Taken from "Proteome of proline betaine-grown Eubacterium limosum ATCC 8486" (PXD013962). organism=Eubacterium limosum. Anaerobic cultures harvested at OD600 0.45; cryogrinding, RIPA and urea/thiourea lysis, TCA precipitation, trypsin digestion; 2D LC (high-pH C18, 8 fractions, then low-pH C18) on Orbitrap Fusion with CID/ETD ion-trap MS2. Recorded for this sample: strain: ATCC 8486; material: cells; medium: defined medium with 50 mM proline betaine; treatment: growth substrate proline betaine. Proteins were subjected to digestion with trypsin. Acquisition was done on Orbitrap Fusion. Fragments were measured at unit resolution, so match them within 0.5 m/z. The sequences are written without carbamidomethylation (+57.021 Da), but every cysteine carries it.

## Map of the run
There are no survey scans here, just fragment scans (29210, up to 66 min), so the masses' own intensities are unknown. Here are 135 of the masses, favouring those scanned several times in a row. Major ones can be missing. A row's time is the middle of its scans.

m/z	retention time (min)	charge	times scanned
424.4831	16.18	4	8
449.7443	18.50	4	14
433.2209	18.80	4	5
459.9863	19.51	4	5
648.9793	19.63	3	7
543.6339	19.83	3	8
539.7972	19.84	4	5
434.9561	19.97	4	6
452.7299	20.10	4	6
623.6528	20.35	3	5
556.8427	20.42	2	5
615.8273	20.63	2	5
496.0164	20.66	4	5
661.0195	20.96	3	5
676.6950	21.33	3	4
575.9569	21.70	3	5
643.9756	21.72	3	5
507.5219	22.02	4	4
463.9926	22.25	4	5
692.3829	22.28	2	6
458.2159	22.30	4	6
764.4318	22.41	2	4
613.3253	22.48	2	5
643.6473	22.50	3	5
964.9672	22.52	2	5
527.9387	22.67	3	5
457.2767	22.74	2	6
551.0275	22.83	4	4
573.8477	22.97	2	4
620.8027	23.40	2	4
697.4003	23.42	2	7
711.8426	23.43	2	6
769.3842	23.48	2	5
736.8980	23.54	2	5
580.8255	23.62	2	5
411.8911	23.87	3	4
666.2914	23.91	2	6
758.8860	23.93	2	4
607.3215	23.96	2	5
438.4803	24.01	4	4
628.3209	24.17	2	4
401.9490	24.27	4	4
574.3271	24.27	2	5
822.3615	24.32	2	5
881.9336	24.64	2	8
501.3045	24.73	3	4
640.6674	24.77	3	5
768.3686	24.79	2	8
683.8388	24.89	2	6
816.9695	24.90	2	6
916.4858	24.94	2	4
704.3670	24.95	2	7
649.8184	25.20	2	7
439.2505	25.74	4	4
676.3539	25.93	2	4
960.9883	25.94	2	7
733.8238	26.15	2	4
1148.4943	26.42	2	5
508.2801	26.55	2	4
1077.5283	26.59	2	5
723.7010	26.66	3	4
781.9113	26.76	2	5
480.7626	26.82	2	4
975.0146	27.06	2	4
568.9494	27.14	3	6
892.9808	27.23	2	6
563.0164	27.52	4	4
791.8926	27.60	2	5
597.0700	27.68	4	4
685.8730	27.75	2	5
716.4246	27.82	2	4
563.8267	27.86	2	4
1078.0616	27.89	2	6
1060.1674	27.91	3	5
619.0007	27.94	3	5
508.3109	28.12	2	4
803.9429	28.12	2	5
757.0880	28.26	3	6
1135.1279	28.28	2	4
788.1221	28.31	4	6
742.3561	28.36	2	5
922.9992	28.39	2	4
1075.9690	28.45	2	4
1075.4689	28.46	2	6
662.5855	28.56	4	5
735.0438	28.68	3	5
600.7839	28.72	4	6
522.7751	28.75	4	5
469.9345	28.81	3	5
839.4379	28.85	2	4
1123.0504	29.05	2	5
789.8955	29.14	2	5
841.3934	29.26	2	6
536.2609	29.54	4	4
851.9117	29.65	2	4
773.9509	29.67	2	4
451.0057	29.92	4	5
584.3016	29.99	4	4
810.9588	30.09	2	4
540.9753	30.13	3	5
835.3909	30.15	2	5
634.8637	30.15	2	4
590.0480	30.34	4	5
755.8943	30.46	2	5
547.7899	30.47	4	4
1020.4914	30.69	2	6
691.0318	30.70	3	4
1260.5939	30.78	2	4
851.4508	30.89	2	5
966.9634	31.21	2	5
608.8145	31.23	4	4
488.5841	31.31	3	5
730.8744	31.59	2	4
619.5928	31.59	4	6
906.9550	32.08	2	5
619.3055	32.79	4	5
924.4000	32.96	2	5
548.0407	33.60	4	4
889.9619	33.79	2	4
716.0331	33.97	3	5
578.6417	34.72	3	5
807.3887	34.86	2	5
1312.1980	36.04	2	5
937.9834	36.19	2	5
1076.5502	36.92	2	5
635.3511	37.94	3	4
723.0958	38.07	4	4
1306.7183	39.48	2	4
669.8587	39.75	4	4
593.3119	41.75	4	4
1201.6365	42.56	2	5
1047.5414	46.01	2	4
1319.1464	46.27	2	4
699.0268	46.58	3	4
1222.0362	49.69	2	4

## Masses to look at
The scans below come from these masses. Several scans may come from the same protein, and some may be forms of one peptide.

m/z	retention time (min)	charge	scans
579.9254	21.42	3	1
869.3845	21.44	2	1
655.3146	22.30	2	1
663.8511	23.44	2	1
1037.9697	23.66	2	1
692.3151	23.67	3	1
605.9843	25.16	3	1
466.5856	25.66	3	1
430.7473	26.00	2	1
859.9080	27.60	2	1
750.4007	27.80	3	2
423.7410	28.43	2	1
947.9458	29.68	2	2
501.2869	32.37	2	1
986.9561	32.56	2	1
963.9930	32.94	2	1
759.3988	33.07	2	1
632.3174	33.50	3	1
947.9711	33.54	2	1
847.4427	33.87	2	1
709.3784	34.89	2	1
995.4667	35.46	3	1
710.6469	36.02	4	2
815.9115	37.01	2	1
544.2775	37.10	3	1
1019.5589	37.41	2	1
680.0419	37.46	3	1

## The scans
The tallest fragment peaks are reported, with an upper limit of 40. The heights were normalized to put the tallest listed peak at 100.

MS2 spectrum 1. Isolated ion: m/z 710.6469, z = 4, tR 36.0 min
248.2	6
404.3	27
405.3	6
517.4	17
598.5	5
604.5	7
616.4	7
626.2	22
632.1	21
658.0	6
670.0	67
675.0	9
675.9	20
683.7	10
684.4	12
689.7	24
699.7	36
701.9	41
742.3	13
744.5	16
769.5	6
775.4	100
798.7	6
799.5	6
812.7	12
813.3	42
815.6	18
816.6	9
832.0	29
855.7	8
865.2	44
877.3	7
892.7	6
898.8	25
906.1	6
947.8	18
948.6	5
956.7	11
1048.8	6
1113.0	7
Best match: AEIHTIAAVGDHPGINITTLAQVLGVTK (very strong, 99%)
From: MarR family transcriptional regulator (B2M23_06790, A0AAC9QT87)
Annotation: 248.2 is y(2); 404.3 is y(4); 517.4 is y(5); 616.4 is y(6); 744.5 is y(7); 815.6 is y(8); 813.3 is y(16)(2+); 855.7 is b(17)(2+); 906.1 is b(18)(2+); 604.5 is b(18)(3+); 956.7 is b(19)(2+); 675.9 is b(20)(3+); 1048.8 is b(21)(2+); 699.7 is b(21)(3+); 775.4 is b(23)(3+); 832.0 is b(25)(3+); 865.2 is b(26)(3+); 898.8 is b(27)(3+); 947.8 is b(19)-H2O(2+); 742.3 is b(22)(3+) or b(15)(2+); 405.3 is y(4)+i; 816.6 is y(8)+i

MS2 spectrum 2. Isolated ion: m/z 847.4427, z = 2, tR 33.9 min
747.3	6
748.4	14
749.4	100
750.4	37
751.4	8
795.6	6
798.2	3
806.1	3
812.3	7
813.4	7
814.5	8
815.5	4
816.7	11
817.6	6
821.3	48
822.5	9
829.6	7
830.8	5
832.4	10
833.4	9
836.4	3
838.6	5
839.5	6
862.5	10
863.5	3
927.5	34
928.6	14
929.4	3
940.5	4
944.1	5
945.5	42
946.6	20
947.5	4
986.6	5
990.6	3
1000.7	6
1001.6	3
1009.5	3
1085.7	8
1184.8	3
Best match: TVIIEEFIPGQEYR (strong, 90%)
From: Glutathione biosynthesis bifunctional protein GshAB (gshAB, A0AAC9QQL2)
Annotation: 749.4 is y(6); 862.5 is y(7); 1009.5 is y(8); 832.4 is b(7); 945.5 is b(8); 814.5 is b(7)-H2O; 927.5 is b(8)-H2O; 750.4 is y(6)+i; 815.5 is b(7)-H2O+i; 863.5 is y(7)+i; 928.6 is b(8)-H2O+i; 946.6 is b(8)+i

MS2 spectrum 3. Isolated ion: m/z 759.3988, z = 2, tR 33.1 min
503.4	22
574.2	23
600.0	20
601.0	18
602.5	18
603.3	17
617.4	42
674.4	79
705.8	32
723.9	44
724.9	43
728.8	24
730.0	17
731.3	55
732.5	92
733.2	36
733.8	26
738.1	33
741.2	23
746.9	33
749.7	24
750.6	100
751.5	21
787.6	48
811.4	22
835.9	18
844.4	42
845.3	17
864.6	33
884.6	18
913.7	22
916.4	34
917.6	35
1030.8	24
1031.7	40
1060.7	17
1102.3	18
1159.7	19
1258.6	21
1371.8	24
Best match: MDIELELGNSGVLK (very strong, 99%)
From: Glutathione biosynthesis bifunctional protein GshAB (gshAB, A0AAC9QQL2)
Annotation: 503.4 is y(5); 617.4 is y(6); 674.4 is y(7); 787.6 is y(8); 916.4 is y(9); 602.5 is b(5); 731.3 is b(6); 844.4 is b(7); 1258.6 is b(12); 1371.8 is b(13); 750.6 is precursor-H2O(2+); 845.3 is b(7)+i

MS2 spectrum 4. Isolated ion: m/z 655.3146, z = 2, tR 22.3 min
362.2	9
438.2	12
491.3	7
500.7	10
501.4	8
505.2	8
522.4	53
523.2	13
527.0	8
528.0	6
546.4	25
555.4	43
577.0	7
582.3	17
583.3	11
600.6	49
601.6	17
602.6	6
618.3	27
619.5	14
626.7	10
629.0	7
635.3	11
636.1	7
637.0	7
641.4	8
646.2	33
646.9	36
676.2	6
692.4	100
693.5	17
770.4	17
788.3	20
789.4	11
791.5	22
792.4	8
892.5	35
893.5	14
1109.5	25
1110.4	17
Best match: SLGCTVGICTNK (very strong, 99%)
From: HAD hydrolase-like protein (PTZ04_14340, A0ABT5UR48)
Annotation: 362.2 is y(3); 522.4 is y(4); 635.3 is y(5); 692.4 is y(6); 791.5 is y(7); 892.5 is y(8); 527.0 is y(9)(2+); 1109.5 is y(10); 555.4 is y(10)(2+); 618.3 is b(6); 788.3 is b(8); 505.2 is y(4)-NH3; 546.4 is y(10)-H2O(2+); 501.4 is b(5)-H2O; 770.4 is b(8)-H2O; 491.3 is a(5); 646.2 is precursor-H2O(2+); 523.2 is y(4)+i; 619.5 is b(6)+i; 693.5 is y(6)+i; 789.4 is b(8)+i; 792.4 is y(7)+i; 893.5 is y(8)+i; 1110.4 is y(10)+i

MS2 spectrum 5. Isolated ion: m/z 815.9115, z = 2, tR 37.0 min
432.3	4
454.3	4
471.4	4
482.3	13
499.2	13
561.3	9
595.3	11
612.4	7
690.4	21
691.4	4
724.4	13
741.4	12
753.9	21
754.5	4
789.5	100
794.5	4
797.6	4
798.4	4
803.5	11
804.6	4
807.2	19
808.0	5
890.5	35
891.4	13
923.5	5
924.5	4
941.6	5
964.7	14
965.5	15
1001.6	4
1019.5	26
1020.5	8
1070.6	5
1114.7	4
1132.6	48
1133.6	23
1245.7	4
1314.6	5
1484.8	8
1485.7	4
Best match: GVDNILESLEEDGIK (very strong, 99%)
From: Glutathione biosynthesis bifunctional protein GshAB (gshAB, A0AAC9QQL2)
Annotation: 432.3 is y(4); 561.3 is y(5); 690.4 is y(6); 803.5 is y(7); 890.5 is y(8); 1019.5 is y(9); 1132.6 is y(10); 1245.7 is y(11); 499.2 is b(5); 612.4 is b(6); 741.4 is b(7); 941.6 is b(9); 1070.6 is b(10); 1314.6 is b(12); 1484.8 is b(14); 1001.6 is y(9)-H2O; 1114.7 is y(10)-H2O; 482.3 is b(5)-NH3; 595.3 is b(6)-NH3; 724.4 is b(7)-NH3; 923.5 is b(9)-H2O; 471.4 is a(5); 807.2 is precursor-H2O(2+); 691.4 is y(6)+i; 804.6 is y(7)+i; 891.4 is y(8)+i; 1020.5 is y(9)+i; 1133.6 is y(10)+i; 1485.7 is b(14)+i

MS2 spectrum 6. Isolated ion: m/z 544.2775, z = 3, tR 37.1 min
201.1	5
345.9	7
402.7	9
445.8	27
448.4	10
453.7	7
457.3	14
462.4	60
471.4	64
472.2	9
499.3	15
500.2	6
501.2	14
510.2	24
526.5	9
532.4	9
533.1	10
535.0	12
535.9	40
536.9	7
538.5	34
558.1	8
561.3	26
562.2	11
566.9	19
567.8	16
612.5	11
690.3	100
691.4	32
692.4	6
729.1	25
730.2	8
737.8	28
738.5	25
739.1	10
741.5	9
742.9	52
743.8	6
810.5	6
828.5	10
The same neutral mass as scan 5, at another charge and at about the same time. The peaks in common include scan 5's b(5), b(6), b(7), y(5) and y(6).
Best match: GVDNILESLEEDGIK (very strong, 99%)
From: Glutathione biosynthesis bifunctional protein GshAB (gshAB, A0AAC9QQL2)
Annotation: 561.3 is y(5); 690.3 is y(6); 345.9 is y(6)(2+); 445.8 is y(8)(2+); 510.2 is y(9)(2+); 566.9 is y(10)(2+); 737.8 is y(13)(2+); 499.3 is b(5); 612.5 is b(6); 741.5 is b(7); 828.5 is b(8); 471.4 is b(9)(2+); 535.9 is b(10)(2+); 742.9 is b(14)(2+); 810.5 is b(8)-H2O; 462.4 is b(9)-H2O(2+); 538.5 is precursor-H2O(3+); 500.2 is b(5)+i; 562.2 is y(5)+i; 691.4 is y(6)+i

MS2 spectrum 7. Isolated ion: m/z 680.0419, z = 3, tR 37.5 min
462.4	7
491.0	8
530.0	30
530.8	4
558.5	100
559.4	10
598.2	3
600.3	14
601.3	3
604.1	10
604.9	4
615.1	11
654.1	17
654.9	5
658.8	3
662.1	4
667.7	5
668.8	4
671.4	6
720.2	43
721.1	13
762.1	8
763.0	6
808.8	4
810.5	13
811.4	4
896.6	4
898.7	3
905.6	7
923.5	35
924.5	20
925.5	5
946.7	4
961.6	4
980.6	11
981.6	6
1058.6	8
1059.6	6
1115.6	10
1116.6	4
Best match: IEDIEPLIGPPIEQVFTK (strong, 90%)
From: HAD hydrolase-like protein (PTZ04_14340, A0ABT5UR48)
Annotation: 961.6 is y(8); 1058.6 is y(9); 530.0 is y(9)(2+); 1115.6 is y(10); 558.5 is y(10)(2+); 615.1 is y(11)(2+); 671.4 is y(12)(2+); 720.2 is y(13)(2+); 898.7 is y(16)(2+); 600.3 is b(5); 810.5 is b(7); 923.5 is b(8); 980.6 is b(9); 491.0 is b(9)(2+); 946.7 is b(17)(2+); 905.6 is b(8)-H2O; 601.3 is b(5)+i; 811.4 is b(7)+i; 924.5 is b(8)+i; 981.6 is b(9)+i; 1116.6 is y(10)+i

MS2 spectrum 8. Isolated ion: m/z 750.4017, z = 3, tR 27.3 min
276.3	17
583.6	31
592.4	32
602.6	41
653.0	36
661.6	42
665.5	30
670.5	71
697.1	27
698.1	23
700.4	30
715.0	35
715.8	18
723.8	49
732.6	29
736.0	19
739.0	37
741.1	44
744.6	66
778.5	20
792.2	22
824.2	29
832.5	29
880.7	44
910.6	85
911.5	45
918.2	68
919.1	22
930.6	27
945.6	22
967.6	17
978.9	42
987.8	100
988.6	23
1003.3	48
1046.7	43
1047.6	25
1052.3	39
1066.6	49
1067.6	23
Best match: RVPANVTGDGVHTITQLVDEK (very strong, 99%)
From: Glutathione biosynthesis bifunctional protein GshAB (gshAB, A0AAC9QQL2)
Annotation: 276.3 is y(2); 832.5 is y(7); 945.6 is y(8); 1046.7 is y(9); 592.4 is y(10)(2+); 670.5 is y(12)(2+); 665.5 is y(19)(3+); 910.6 is b(9); 967.6 is b(10); 1066.6 is b(11); 602.6 is b(12)(2+); 653.0 is b(13)(2+); 824.2 is b(16)(2+); 880.7 is b(17)(2+); 987.8 is b(19)(2+); 1052.3 is b(20)(2+); 778.5 is b(8)-NH3; 744.6 is precursor-H2O(3+); 911.5 is b(9)+i; 1047.6 is y(9)+i; 1067.6 is b(11)+i

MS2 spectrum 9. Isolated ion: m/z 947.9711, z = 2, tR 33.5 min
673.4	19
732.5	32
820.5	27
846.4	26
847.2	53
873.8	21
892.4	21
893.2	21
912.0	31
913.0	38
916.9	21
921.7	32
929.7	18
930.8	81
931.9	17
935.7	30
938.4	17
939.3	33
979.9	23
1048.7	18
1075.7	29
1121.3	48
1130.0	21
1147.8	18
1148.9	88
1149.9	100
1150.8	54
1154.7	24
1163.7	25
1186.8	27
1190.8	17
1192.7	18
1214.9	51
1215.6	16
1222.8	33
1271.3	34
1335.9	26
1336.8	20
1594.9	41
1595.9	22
Best match: YHCVLFDLDGTLLNSK (strong, 90%)
From: HAD hydrolase-like protein (PTZ04_14340, A0ABT5UR48)
Annotation: 732.5 is y(7); 1075.7 is y(10); 1222.8 is y(11); 1335.9 is y(12); 1594.9 is y(14); 673.4 is b(5); 820.5 is b(6); 935.7 is b(7); 1048.7 is b(8); 1163.7 is b(9); 1192.7 is a(10); 939.3 is precursor-H2O(2+); 1336.8 is y(12)+i; 1595.9 is y(14)+i

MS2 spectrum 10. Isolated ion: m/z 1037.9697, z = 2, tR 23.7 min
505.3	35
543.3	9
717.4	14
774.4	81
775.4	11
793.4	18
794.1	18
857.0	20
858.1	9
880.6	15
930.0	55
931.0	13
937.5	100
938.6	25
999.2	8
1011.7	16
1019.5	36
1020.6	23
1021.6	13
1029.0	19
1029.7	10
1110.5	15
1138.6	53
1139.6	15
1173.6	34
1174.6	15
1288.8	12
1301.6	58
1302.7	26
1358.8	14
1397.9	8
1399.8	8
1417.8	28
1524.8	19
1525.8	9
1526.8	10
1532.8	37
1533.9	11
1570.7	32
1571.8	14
Best match: SEVNIDEDHVYGPDTAGTR (very strong, 99%)
From: HAD hydrolase-like protein (PTZ04_14340, A0ABT5UR48)
Annotation: 505.3 is y(5); 717.4 is y(7); 774.4 is y(8); 937.5 is y(9); 1173.6 is y(11); 1288.8 is y(12); 1417.8 is y(13); 1532.8 is y(14); 880.6 is y(16)(2+); 930.0 is y(17)(2+); 543.3 is b(5); 1138.6 is b(10); 1301.6 is b(11); 1358.8 is b(12); 1570.7 is b(14); 1019.5 is y(10)-NH3; 1110.5 is a(10); 1029.0 is precursor-H2O(2+); 775.4 is y(8)+i; 938.6 is y(9)+i; 1020.6 is y(10)-NH3+i; 1139.6 is b(10)+i; 1174.6 is y(11)+i; 1302.7 is b(11)+i; 1533.9 is y(14)+i; 1571.8 is b(14)+i

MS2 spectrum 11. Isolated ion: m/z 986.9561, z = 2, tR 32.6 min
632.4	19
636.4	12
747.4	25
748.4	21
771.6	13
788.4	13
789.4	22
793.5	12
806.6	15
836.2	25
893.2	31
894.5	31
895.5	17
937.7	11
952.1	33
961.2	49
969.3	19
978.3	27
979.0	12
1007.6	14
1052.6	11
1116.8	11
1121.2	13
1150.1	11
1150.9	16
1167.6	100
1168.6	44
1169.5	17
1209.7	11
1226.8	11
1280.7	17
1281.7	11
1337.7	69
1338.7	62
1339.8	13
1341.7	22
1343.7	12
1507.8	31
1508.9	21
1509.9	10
Best match: STNYGLGICIFDQGGNEK (very strong, 99%)
From: Glutathione biosynthesis bifunctional protein GshAB (gshAB, A0AAC9QQL2)
Annotation: 632.4 is y(6); 747.4 is y(7); 894.5 is y(8); 1007.6 is y(9); 1167.6 is y(10); 1280.7 is y(11); 1337.7 is y(12); 1507.8 is y(14); 836.2 is y(15)(2+); 893.2 is y(16)(2+); 636.4 is b(6); 806.6 is b(8); 1226.8 is b(11); 1341.7 is b(12); 788.4 is b(8)-H2O; 789.4 is b(8)-NH3; 1209.7 is b(11)-NH3; 978.3 is precursor-H2O(2+); 895.5 is y(8)+i; 1168.6 is y(10)+i; 1281.7 is y(11)+i; 1338.7 is y(12)+i; 1508.9 is y(14)+i

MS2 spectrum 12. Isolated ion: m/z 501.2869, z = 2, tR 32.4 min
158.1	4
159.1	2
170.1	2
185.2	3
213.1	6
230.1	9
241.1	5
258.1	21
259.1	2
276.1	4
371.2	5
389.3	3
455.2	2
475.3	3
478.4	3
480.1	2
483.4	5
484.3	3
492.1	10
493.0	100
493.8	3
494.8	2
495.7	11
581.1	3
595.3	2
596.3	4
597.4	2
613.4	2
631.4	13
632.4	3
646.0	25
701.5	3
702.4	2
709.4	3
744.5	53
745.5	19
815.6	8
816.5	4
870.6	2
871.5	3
Best match: WALEILEK (very strong, 99%)
From: Glutathione biosynthesis bifunctional protein GshAB (gshAB, A0AAC9QQL2)
Annotation: 276.1 is y(2); 389.3 is y(3); 631.4 is y(5); 744.5 is y(6); 815.6 is y(7); 258.1 is b(2); 241.1 is b(2)-NH3; 595.3 is b(5)-H2O; 230.1 is a(2); 492.1 is precursor-H2O(2+); 632.4 is y(5)+i; 745.5 is y(6)+i; 816.5 is y(7)+i

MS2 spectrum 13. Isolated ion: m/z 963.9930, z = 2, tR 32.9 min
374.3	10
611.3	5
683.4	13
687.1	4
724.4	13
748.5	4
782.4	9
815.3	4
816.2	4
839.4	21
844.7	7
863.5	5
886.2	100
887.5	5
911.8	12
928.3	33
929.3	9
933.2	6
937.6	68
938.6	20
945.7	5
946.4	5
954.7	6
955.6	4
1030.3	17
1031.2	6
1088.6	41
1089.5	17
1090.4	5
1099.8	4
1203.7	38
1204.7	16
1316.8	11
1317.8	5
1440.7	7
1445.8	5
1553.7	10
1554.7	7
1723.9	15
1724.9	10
Best match: GVPVEEIDPQDNFIGLGK (very strong, 99%)
From: Glutathione biosynthesis bifunctional protein GshAB (gshAB, A0AAC9QQL2)
Annotation: 374.3 is y(4); 748.5 is y(7); 863.5 is y(8); 1088.6 is y(10); 1203.7 is y(11); 1316.8 is y(12); 1445.8 is y(13); 886.2 is y(16)(2+); 611.3 is b(6); 724.4 is b(7); 839.4 is b(8); 1440.7 is b(13); 1553.7 is b(14); 1723.9 is b(16); 1089.5 is y(10)+i; 1204.7 is y(11)+i; 1317.8 is y(12)+i; 1554.7 is b(14)+i; 1724.9 is b(16)+i

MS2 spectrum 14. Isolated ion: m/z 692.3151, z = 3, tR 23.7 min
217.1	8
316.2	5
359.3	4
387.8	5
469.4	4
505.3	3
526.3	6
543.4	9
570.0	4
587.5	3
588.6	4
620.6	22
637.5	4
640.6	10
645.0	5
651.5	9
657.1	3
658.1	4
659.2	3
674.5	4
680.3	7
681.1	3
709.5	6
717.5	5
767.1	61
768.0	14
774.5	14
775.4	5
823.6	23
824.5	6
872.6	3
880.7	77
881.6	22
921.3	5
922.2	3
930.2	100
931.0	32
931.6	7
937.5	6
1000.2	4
The same neutral mass as scan 10, in a different charge state and at about the same time. Recurring here: scan 10's b(5), y(5), y(7), y(8), y(9), y(16)(2+) and y(17)(2+).
Best match: SEVNIDEDHVYGPDTAGTR (very strong, 99%)
From: HAD hydrolase-like protein (PTZ04_14340, A0ABT5UR48)
Annotation: 505.3 is y(5); 717.5 is y(7); 359.3 is y(7)(2+); 774.5 is y(8); 387.8 is y(8)(2+); 937.5 is y(9); 469.4 is y(9)(2+); 645.0 is y(12)(2+); 709.5 is y(13)(2+); 767.1 is y(14)(2+); 823.6 is y(15)(2+); 880.7 is y(16)(2+); 930.2 is y(17)(2+); 620.6 is y(17)(3+); 217.1 is b(2); 543.4 is b(5); 570.0 is b(10)(2+); 651.5 is b(11)(2+); 526.3 is b(5)-NH3; 775.4 is y(8)+i

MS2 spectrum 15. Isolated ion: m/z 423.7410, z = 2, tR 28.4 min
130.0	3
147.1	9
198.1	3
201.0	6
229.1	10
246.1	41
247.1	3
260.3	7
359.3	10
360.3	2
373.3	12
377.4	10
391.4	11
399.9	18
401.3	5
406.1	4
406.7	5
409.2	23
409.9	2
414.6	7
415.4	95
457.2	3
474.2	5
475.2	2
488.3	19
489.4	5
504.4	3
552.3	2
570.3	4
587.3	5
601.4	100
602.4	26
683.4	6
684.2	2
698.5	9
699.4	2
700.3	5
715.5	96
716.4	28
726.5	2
Best match: MNLDILK (very strong, 99%)
From: Glutathione biosynthesis bifunctional protein GshAB (gshAB, A0AAC9QQL2)
Annotation: 147.1 is y(1); 260.3 is y(2); 373.3 is y(3); 488.3 is y(4); 601.4 is y(5); 715.5 is y(6); 246.1 is b(2); 359.3 is b(3); 474.2 is b(4); 587.3 is b(5); 700.3 is b(6); 130.0 is y(1)-NH3; 229.1 is b(2)-NH3; 457.2 is b(4)-NH3; 570.3 is b(5)-NH3; 683.4 is b(6)-NH3; 360.3 is b(3)+i; 475.2 is b(4)+i; 489.4 is y(4)+i; 602.4 is y(5)+i; 684.2 is b(6)-NH3+i; 716.4 is y(6)+i

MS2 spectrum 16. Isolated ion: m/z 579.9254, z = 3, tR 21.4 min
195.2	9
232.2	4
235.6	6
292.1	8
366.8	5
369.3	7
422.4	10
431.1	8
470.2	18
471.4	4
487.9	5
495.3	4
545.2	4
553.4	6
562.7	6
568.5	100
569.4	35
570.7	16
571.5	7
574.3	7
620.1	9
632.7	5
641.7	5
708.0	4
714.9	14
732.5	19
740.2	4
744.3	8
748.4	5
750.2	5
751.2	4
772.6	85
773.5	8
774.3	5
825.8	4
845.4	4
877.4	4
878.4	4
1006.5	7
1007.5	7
Best match: GHDFYQEEYVTHGR (very strong, 99%)
From: HAD hydrolase-like protein (PTZ04_14340, A0ABT5UR48)
Annotation: 232.2 is y(2); 369.3 is y(3); 470.2 is y(4); 732.5 is y(6); 366.8 is y(6)(2+); 641.7 is y(10)(2+); 714.9 is y(11)(2+); 772.6 is y(12)(2+); 195.2 is b(2); 620.1 is b(5); 748.4 is b(6); 877.4 is b(7); 1006.5 is b(8); 292.1 is b(3)-H2O; 471.4 is y(4)+i

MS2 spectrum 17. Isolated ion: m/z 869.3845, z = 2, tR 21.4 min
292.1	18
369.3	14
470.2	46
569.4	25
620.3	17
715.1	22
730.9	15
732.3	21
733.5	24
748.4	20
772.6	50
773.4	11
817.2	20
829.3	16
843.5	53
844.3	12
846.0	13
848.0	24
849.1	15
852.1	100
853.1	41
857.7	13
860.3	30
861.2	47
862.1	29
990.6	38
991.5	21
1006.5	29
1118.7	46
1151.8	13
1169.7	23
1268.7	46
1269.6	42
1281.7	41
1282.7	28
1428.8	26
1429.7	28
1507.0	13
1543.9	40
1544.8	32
The same neutral mass as scan 16, at another charge and at about the same time. Recurring here: scan 16's b(5), b(6), b(8), y(3), y(4), y(11)(2+) and y(12)(2+).
Best match: GHDFYQEEYVTHGR (very strong, 99%)
From: HAD hydrolase-like protein (PTZ04_14340, A0ABT5UR48)
Annotation: 369.3 is y(3); 470.2 is y(4); 569.4 is y(5); 990.6 is y(8); 1118.7 is y(9); 1281.7 is y(10); 1428.8 is y(11); 715.1 is y(11)(2+); 1543.9 is y(12); 772.6 is y(12)(2+); 620.3 is b(5); 748.4 is b(6); 1006.5 is b(8); 1169.7 is b(9); 1268.7 is b(10); 292.1 is b(3)-H2O; 860.3 is precursor-H2O(2+); 991.5 is y(8)+i; 1269.6 is b(10)+i; 1282.7 is y(10)+i; 1429.7 is y(11)+i; 1544.8 is y(12)+i

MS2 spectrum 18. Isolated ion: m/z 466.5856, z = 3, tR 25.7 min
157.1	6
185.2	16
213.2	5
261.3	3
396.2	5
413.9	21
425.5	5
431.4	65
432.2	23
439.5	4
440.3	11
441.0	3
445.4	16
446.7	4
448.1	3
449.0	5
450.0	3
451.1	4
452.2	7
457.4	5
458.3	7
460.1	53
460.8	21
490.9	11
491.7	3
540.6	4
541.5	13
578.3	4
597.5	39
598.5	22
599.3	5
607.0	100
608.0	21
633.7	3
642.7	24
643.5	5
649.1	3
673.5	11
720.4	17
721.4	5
Best match: LAMTPHPAIFGNK isolated at M+1 (very strong, 99%)
From: Glutathione biosynthesis bifunctional protein GshAB (gshAB, A0AAC9QQL2)
Annotation: 261.3 is y(2); 578.3 is y(5); 490.9 is y(9)(2+); 541.5 is y(10)(2+); 607.0 is y(11)(2+); 642.7 is y(12)(2+); 185.2 is b(2); 540.6 is b(10)(2+); 157.1 is a(2); 460.1 is precursor-H2O(3+)

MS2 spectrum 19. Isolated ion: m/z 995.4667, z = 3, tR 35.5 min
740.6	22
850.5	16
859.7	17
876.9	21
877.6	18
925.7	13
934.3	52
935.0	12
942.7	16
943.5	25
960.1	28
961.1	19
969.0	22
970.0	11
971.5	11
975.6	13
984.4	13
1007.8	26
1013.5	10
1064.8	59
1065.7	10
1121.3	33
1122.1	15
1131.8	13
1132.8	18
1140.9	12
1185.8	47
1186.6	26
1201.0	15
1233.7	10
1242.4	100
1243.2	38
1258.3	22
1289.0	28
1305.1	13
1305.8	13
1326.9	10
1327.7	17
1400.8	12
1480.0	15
Best match: SPFGIIELNFNPSTDMHAYPYQGTER (strong, 90%)
From: Glutathione biosynthesis bifunctional protein GshAB (gshAB, A0AAC9QQL2)
Annotation: 850.5 is y(7); 1013.5 is y(8); 876.9 is y(15)(2+); 1007.8 is y(17)(2+); 1064.8 is y(18)(2+); 1121.3 is y(19)(2+); 1185.8 is y(20)(2+); 1242.4 is y(21)(2+); 1400.8 is y(24)(2+); 971.5 is b(9); 943.5 is a(9); 934.3 is y(16)(2+) or y(24)(3+)

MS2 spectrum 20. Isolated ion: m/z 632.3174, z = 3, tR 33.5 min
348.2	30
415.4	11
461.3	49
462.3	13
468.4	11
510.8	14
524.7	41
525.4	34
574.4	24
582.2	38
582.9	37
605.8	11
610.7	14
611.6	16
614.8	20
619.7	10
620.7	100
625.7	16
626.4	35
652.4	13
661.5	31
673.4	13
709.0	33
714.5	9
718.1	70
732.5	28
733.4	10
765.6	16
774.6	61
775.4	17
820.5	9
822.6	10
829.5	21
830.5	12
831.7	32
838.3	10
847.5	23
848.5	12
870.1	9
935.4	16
The same neutral mass as scan 9, in a different charge state and at about the same time. Recurring here: scan 9's b(5), b(6), b(7) and y(7).
Best match: YHCVLFDLDGTLLNSK (very strong, 99%)
From: HAD hydrolase-like protein (PTZ04_14340, A0ABT5UR48)
Annotation: 348.2 is y(3); 461.3 is y(4); 574.4 is y(5); 732.5 is y(7); 847.5 is y(8); 673.4 is b(5); 820.5 is b(6); 935.4 is b(7); 468.4 is b(7)(2+); 524.7 is b(8)(2+); 582.2 is b(9)(2+); 610.7 is b(10)(2+); 661.5 is b(11)(2+); 774.6 is b(13)(2+); 831.7 is b(14)(2+); 829.5 is y(8)-H2O; 415.4 is y(8)-H2O(2+); 652.4 is b(11)-H2O(2+); 765.6 is b(13)-H2O(2+); 822.6 is b(14)-H2O(2+); 709.0 is b(12)-H2O(2+) or y(13)-H2O(2+); 718.1 is y(13)(2+) or b(12)(2+); 626.4 is precursor-H2O(3+); 462.3 is y(4)+i; 733.4 is y(7)+i; 830.5 is y(8)-H2O+i; 848.5 is y(8)+i

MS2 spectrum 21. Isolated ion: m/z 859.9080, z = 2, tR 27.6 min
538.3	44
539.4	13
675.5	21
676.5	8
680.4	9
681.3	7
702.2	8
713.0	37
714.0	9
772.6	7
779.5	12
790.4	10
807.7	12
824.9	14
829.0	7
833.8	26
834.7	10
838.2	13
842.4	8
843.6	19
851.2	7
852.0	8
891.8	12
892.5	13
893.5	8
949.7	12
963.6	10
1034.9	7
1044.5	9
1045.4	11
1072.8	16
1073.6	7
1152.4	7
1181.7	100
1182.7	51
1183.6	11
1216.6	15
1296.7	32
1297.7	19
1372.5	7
Best match: MYKDPFFDGAAETVK (strong, 90%)
From: HAD hydrolase-like protein (PTZ04_14340, A0ABT5UR48)
Annotation: 675.5 is y(7); 790.4 is y(8); 1181.7 is y(11); 1296.7 is y(12); 713.0 is y(13)(2+); 538.3 is b(4); 1044.5 is b(8); 1372.5 is b(12); 772.6 is y(8)-H2O; 851.2 is precursor-H2O(2+); 539.4 is b(4)+i; 676.5 is y(7)+i; 1182.7 is y(11)+i; 1297.7 is y(12)+i

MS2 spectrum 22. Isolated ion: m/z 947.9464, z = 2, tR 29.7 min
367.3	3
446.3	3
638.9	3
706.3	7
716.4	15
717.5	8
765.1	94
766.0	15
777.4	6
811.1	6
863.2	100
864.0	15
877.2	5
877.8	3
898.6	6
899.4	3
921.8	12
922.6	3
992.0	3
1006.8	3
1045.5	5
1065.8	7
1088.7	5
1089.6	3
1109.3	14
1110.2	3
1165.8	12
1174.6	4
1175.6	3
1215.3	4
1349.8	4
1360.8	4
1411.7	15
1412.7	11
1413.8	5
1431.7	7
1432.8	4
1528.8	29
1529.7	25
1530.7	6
Best match: GIPVPAGEEFSSYDEAAR (very strong, 99%)
From: Glutathione biosynthesis bifunctional protein GshAB (gshAB, A0AAC9QQL2)
Annotation: 898.6 is y(8); 1045.5 is y(9); 1174.6 is y(10); 1360.8 is y(12); 716.4 is y(13)(2+); 1528.8 is y(14); 765.1 is y(14)(2+); 863.2 is y(16)(2+); 367.3 is b(4); 706.3 is y(6)-H2O; 899.4 is y(8)+i; 1175.6 is y(10)+i; 1529.7 is y(14)+i

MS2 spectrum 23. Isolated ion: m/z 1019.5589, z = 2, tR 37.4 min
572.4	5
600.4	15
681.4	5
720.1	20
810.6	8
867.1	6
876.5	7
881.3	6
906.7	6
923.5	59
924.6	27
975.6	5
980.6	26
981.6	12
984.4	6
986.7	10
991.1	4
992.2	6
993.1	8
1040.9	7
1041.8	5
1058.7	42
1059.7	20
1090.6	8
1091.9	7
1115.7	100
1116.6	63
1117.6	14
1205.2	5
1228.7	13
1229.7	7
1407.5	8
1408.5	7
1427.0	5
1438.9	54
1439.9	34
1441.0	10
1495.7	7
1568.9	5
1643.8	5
The same neutral mass as scan 7, in a different charge state and at about the same time. Recurring here: scan 7's b(5), b(7), b(8), b(9), y(9), y(10) and y(13)(2+).
Best match: IEDIEPLIGPPIEQVFTK (strong, 90%)
From: HAD hydrolase-like protein (PTZ04_14340, A0ABT5UR48)
Annotation: 1058.7 is y(9); 1115.7 is y(10); 1228.7 is y(11); 1438.9 is y(13); 720.1 is y(13)(2+); 600.4 is b(5); 810.6 is b(7); 923.5 is b(8); 980.6 is b(9); 572.4 is a(5); 924.6 is b(8)+i; 981.6 is b(9)+i; 1059.7 is y(9)+i; 1116.6 is y(10)+i; 1229.7 is y(11)+i; 1439.9 is y(13)+i

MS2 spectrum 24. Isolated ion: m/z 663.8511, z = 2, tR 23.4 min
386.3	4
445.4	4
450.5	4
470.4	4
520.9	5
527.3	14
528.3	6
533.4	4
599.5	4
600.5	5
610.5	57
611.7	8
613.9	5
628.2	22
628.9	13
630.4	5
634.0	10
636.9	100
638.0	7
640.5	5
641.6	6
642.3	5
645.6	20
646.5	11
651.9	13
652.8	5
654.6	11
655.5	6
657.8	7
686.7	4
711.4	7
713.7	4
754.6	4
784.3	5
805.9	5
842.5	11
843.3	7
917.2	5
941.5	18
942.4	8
Best match: TNAVVMALGHSAR (very strong, 99%)
From: NAD(FAD)-utilizing dehydrogenase (B2M23_15000, A0AAC9W4B9)
Annotation: 470.4 is y(4); 527.3 is y(5); 640.5 is y(6); 711.4 is y(7); 842.5 is y(8); 941.5 is y(9); 520.9 is y(10)(2+); 386.3 is b(4); 654.6 is precursor-H2O(2+); 528.3 is y(5)+i; 843.3 is y(8)+i; 942.4 is y(9)+i

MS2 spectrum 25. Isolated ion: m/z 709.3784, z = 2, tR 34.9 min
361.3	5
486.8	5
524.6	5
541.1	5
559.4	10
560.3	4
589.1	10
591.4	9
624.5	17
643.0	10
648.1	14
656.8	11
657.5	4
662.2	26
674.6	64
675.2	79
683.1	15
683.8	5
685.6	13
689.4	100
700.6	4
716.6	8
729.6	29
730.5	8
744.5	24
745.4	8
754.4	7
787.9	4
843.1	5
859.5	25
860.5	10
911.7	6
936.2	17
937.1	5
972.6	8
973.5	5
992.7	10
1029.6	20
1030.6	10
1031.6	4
Best match: VAAFGLDPDLMIR (very strong, 99%)
From: Glutathione biosynthesis bifunctional protein GshAB (gshAB, A0AAC9QQL2)
Annotation: 744.5 is y(6); 859.5 is y(7); 972.6 is y(8); 486.8 is y(8)(2+); 1029.6 is y(9); 589.1 is y(10)(2+); 624.5 is y(11)(2+); 559.4 is b(6); 674.6 is b(7); 754.4 is b(8)-NH3; 361.3 is a(4); 700.6 is precursor-H2O(2+); 560.3 is b(6)+i; 745.4 is y(6)+i; 860.5 is y(7)+i; 973.5 is y(8)+i; 1030.6 is y(9)+i

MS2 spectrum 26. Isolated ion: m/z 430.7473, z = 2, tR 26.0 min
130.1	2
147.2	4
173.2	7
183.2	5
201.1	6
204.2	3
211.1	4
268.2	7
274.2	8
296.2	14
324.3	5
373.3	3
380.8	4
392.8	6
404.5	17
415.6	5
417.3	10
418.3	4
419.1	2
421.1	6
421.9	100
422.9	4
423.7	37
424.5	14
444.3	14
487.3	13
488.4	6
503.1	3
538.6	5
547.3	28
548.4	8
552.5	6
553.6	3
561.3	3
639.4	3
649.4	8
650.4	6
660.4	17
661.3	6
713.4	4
Best match: EAIPVFGK (weak, 60%)
From: NAD(FAD)-utilizing dehydrogenase (B2M23_15000, A0AAC9W4B9), if the peptide is right
Annotation: 147.2 is y(1); 204.2 is y(2); 547.3 is y(5); 274.2 is y(5)(2+); 660.4 is y(6); 201.1 is b(2); 130.1 is y(1)-NH3; 183.2 is b(2)-H2O; 296.2 is b(3)-H2O; 639.4 is b(6)-H2O; 173.2 is a(2); 421.9 is precursor-H2O(2+); 548.4 is y(5)+i; 661.3 is y(6)+i

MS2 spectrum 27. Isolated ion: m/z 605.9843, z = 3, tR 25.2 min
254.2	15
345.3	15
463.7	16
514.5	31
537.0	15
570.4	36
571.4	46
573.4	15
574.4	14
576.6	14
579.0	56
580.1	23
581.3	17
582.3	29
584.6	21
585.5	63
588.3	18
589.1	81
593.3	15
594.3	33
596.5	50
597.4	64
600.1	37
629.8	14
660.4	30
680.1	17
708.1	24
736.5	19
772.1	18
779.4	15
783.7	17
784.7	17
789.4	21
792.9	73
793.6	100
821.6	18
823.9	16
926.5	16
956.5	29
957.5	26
Best match: ACGLRPGTLTESDIAVR (very strong, 99%)
From: NAD(FAD)-utilizing dehydrogenase (B2M23_15000, A0AAC9W4B9)
Annotation: 345.3 is y(3); 573.4 is y(5); 660.4 is y(6); 789.4 is y(7); 629.8 is y(12)(2+); 708.1 is y(13)(2+); 792.9 is y(15)(2+); 926.5 is b(9); 463.7 is b(9)(2+); 514.5 is b(10)(2+); 579.0 is b(11)(2+); 680.1 is b(13)(2+); 736.5 is b(14)(2+); 772.1 is b(15)(2+); 821.6 is b(16)(2+); 600.1 is precursor-H2O(3+)

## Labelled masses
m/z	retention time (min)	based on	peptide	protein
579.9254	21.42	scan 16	GHDFYQEEYVTHGR	HAD hydrolase-like protein (A0ABT5UR48)
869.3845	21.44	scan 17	GHDFYQEEYVTHGR	HAD hydrolase-like protein (A0ABT5UR48)
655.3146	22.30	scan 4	SLGCTVGICTNK	HAD hydrolase-like protein (A0ABT5UR48)
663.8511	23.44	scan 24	TNAVVMALGHSAR	NAD(FAD)-utilizing dehydrogenase (A0AAC9W4B9)
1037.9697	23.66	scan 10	SEVNIDEDHVYGPDTAGTR	HAD hydrolase-like protein (A0ABT5UR48)
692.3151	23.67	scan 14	SEVNIDEDHVYGPDTAGTR	HAD hydrolase-like protein (A0ABT5UR48)
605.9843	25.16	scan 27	ACGLRPGTLTESDIAVR	NAD(FAD)-utilizing dehydrogenase (A0AAC9W4B9)
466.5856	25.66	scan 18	LAMTPHPAIFGNK isolated at M+1	gshAB
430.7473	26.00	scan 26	EAIPVFGK (uncertain)	NAD(FAD)-utilizing dehydrogenase (A0AAC9W4B9), if the peptide is right
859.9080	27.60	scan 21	MYKDPFFDGAAETVK	HAD hydrolase-like protein (A0ABT5UR48)
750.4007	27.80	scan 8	RVPANVTGDGVHTITQLVDEK	gshAB
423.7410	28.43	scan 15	MNLDILK	gshAB
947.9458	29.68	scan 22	GIPVPAGEEFSSYDEAAR	gshAB
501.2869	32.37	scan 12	WALEILEK	gshAB
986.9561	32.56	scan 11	STNYGLGICIFDQGGNEK	gshAB
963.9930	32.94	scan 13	GVPVEEIDPQDNFIGLGK	gshAB
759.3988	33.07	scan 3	MDIELELGNSGVLK	gshAB
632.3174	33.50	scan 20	YHCVLFDLDGTLLNSK	HAD hydrolase-like protein (A0ABT5UR48)
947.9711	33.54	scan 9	YHCVLFDLDGTLLNSK	HAD hydrolase-like protein (A0ABT5UR48)
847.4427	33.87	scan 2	TVIIEEFIPGQEYR	gshAB
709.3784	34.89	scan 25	VAAFGLDPDLMIR	gshAB
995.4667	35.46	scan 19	SPFGIIELNFNPSTDMHAYPYQGTER	gshAB
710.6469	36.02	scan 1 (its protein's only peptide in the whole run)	AEIHTIAAVGDHPGINITTLAQVLGVTK	MarR family transcriptional regulator (A0AAC9QT87) (rests on one peptide)
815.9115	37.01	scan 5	GVDNILESLEEDGIK	gshAB
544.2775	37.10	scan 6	GVDNILESLEEDGIK	gshAB
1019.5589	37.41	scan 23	IEDIEPLIGPPIEQVFTK	HAD hydrolase-like protein (A0ABT5UR48)
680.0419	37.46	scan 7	IEDIEPLIGPPIEQVFTK	HAD hydrolase-like protein (A0ABT5UR48)

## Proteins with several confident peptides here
- Scans 2, 3, 5, 6, 8, 11, 12, 13, 15, 18, 19, 22 and 25: 12 peptides of Glutathione biosynthesis bifunctional protein GshAB (gshAB, A0AAC9QQL2). These scans cover residues 1-7, 35-47, 281-295, 349-361, 372-379, 383-396, 465-482, 520-537, 553-570, 585-598, 612-632 and 731-756 of its 771 residues.
- Scans 4, 7, 9, 10, 14, 16, 17, 20, 21 and 23: 6 peptides of HAD hydrolase-like protein (PTZ04_14340, A0ABT5UR48). These scans cover residues 3-18, 39-56, 68-96, 100-111 and 123-141 of its 220 residues.
- Scans 24 and 27: 2 peptides of NAD(FAD)-utilizing dehydrogenase (B2M23_15000, A0AAC9W4B9). These scans cover residues 27-43 and 257-269 of its 520 residues. Scan 26 may belong here too.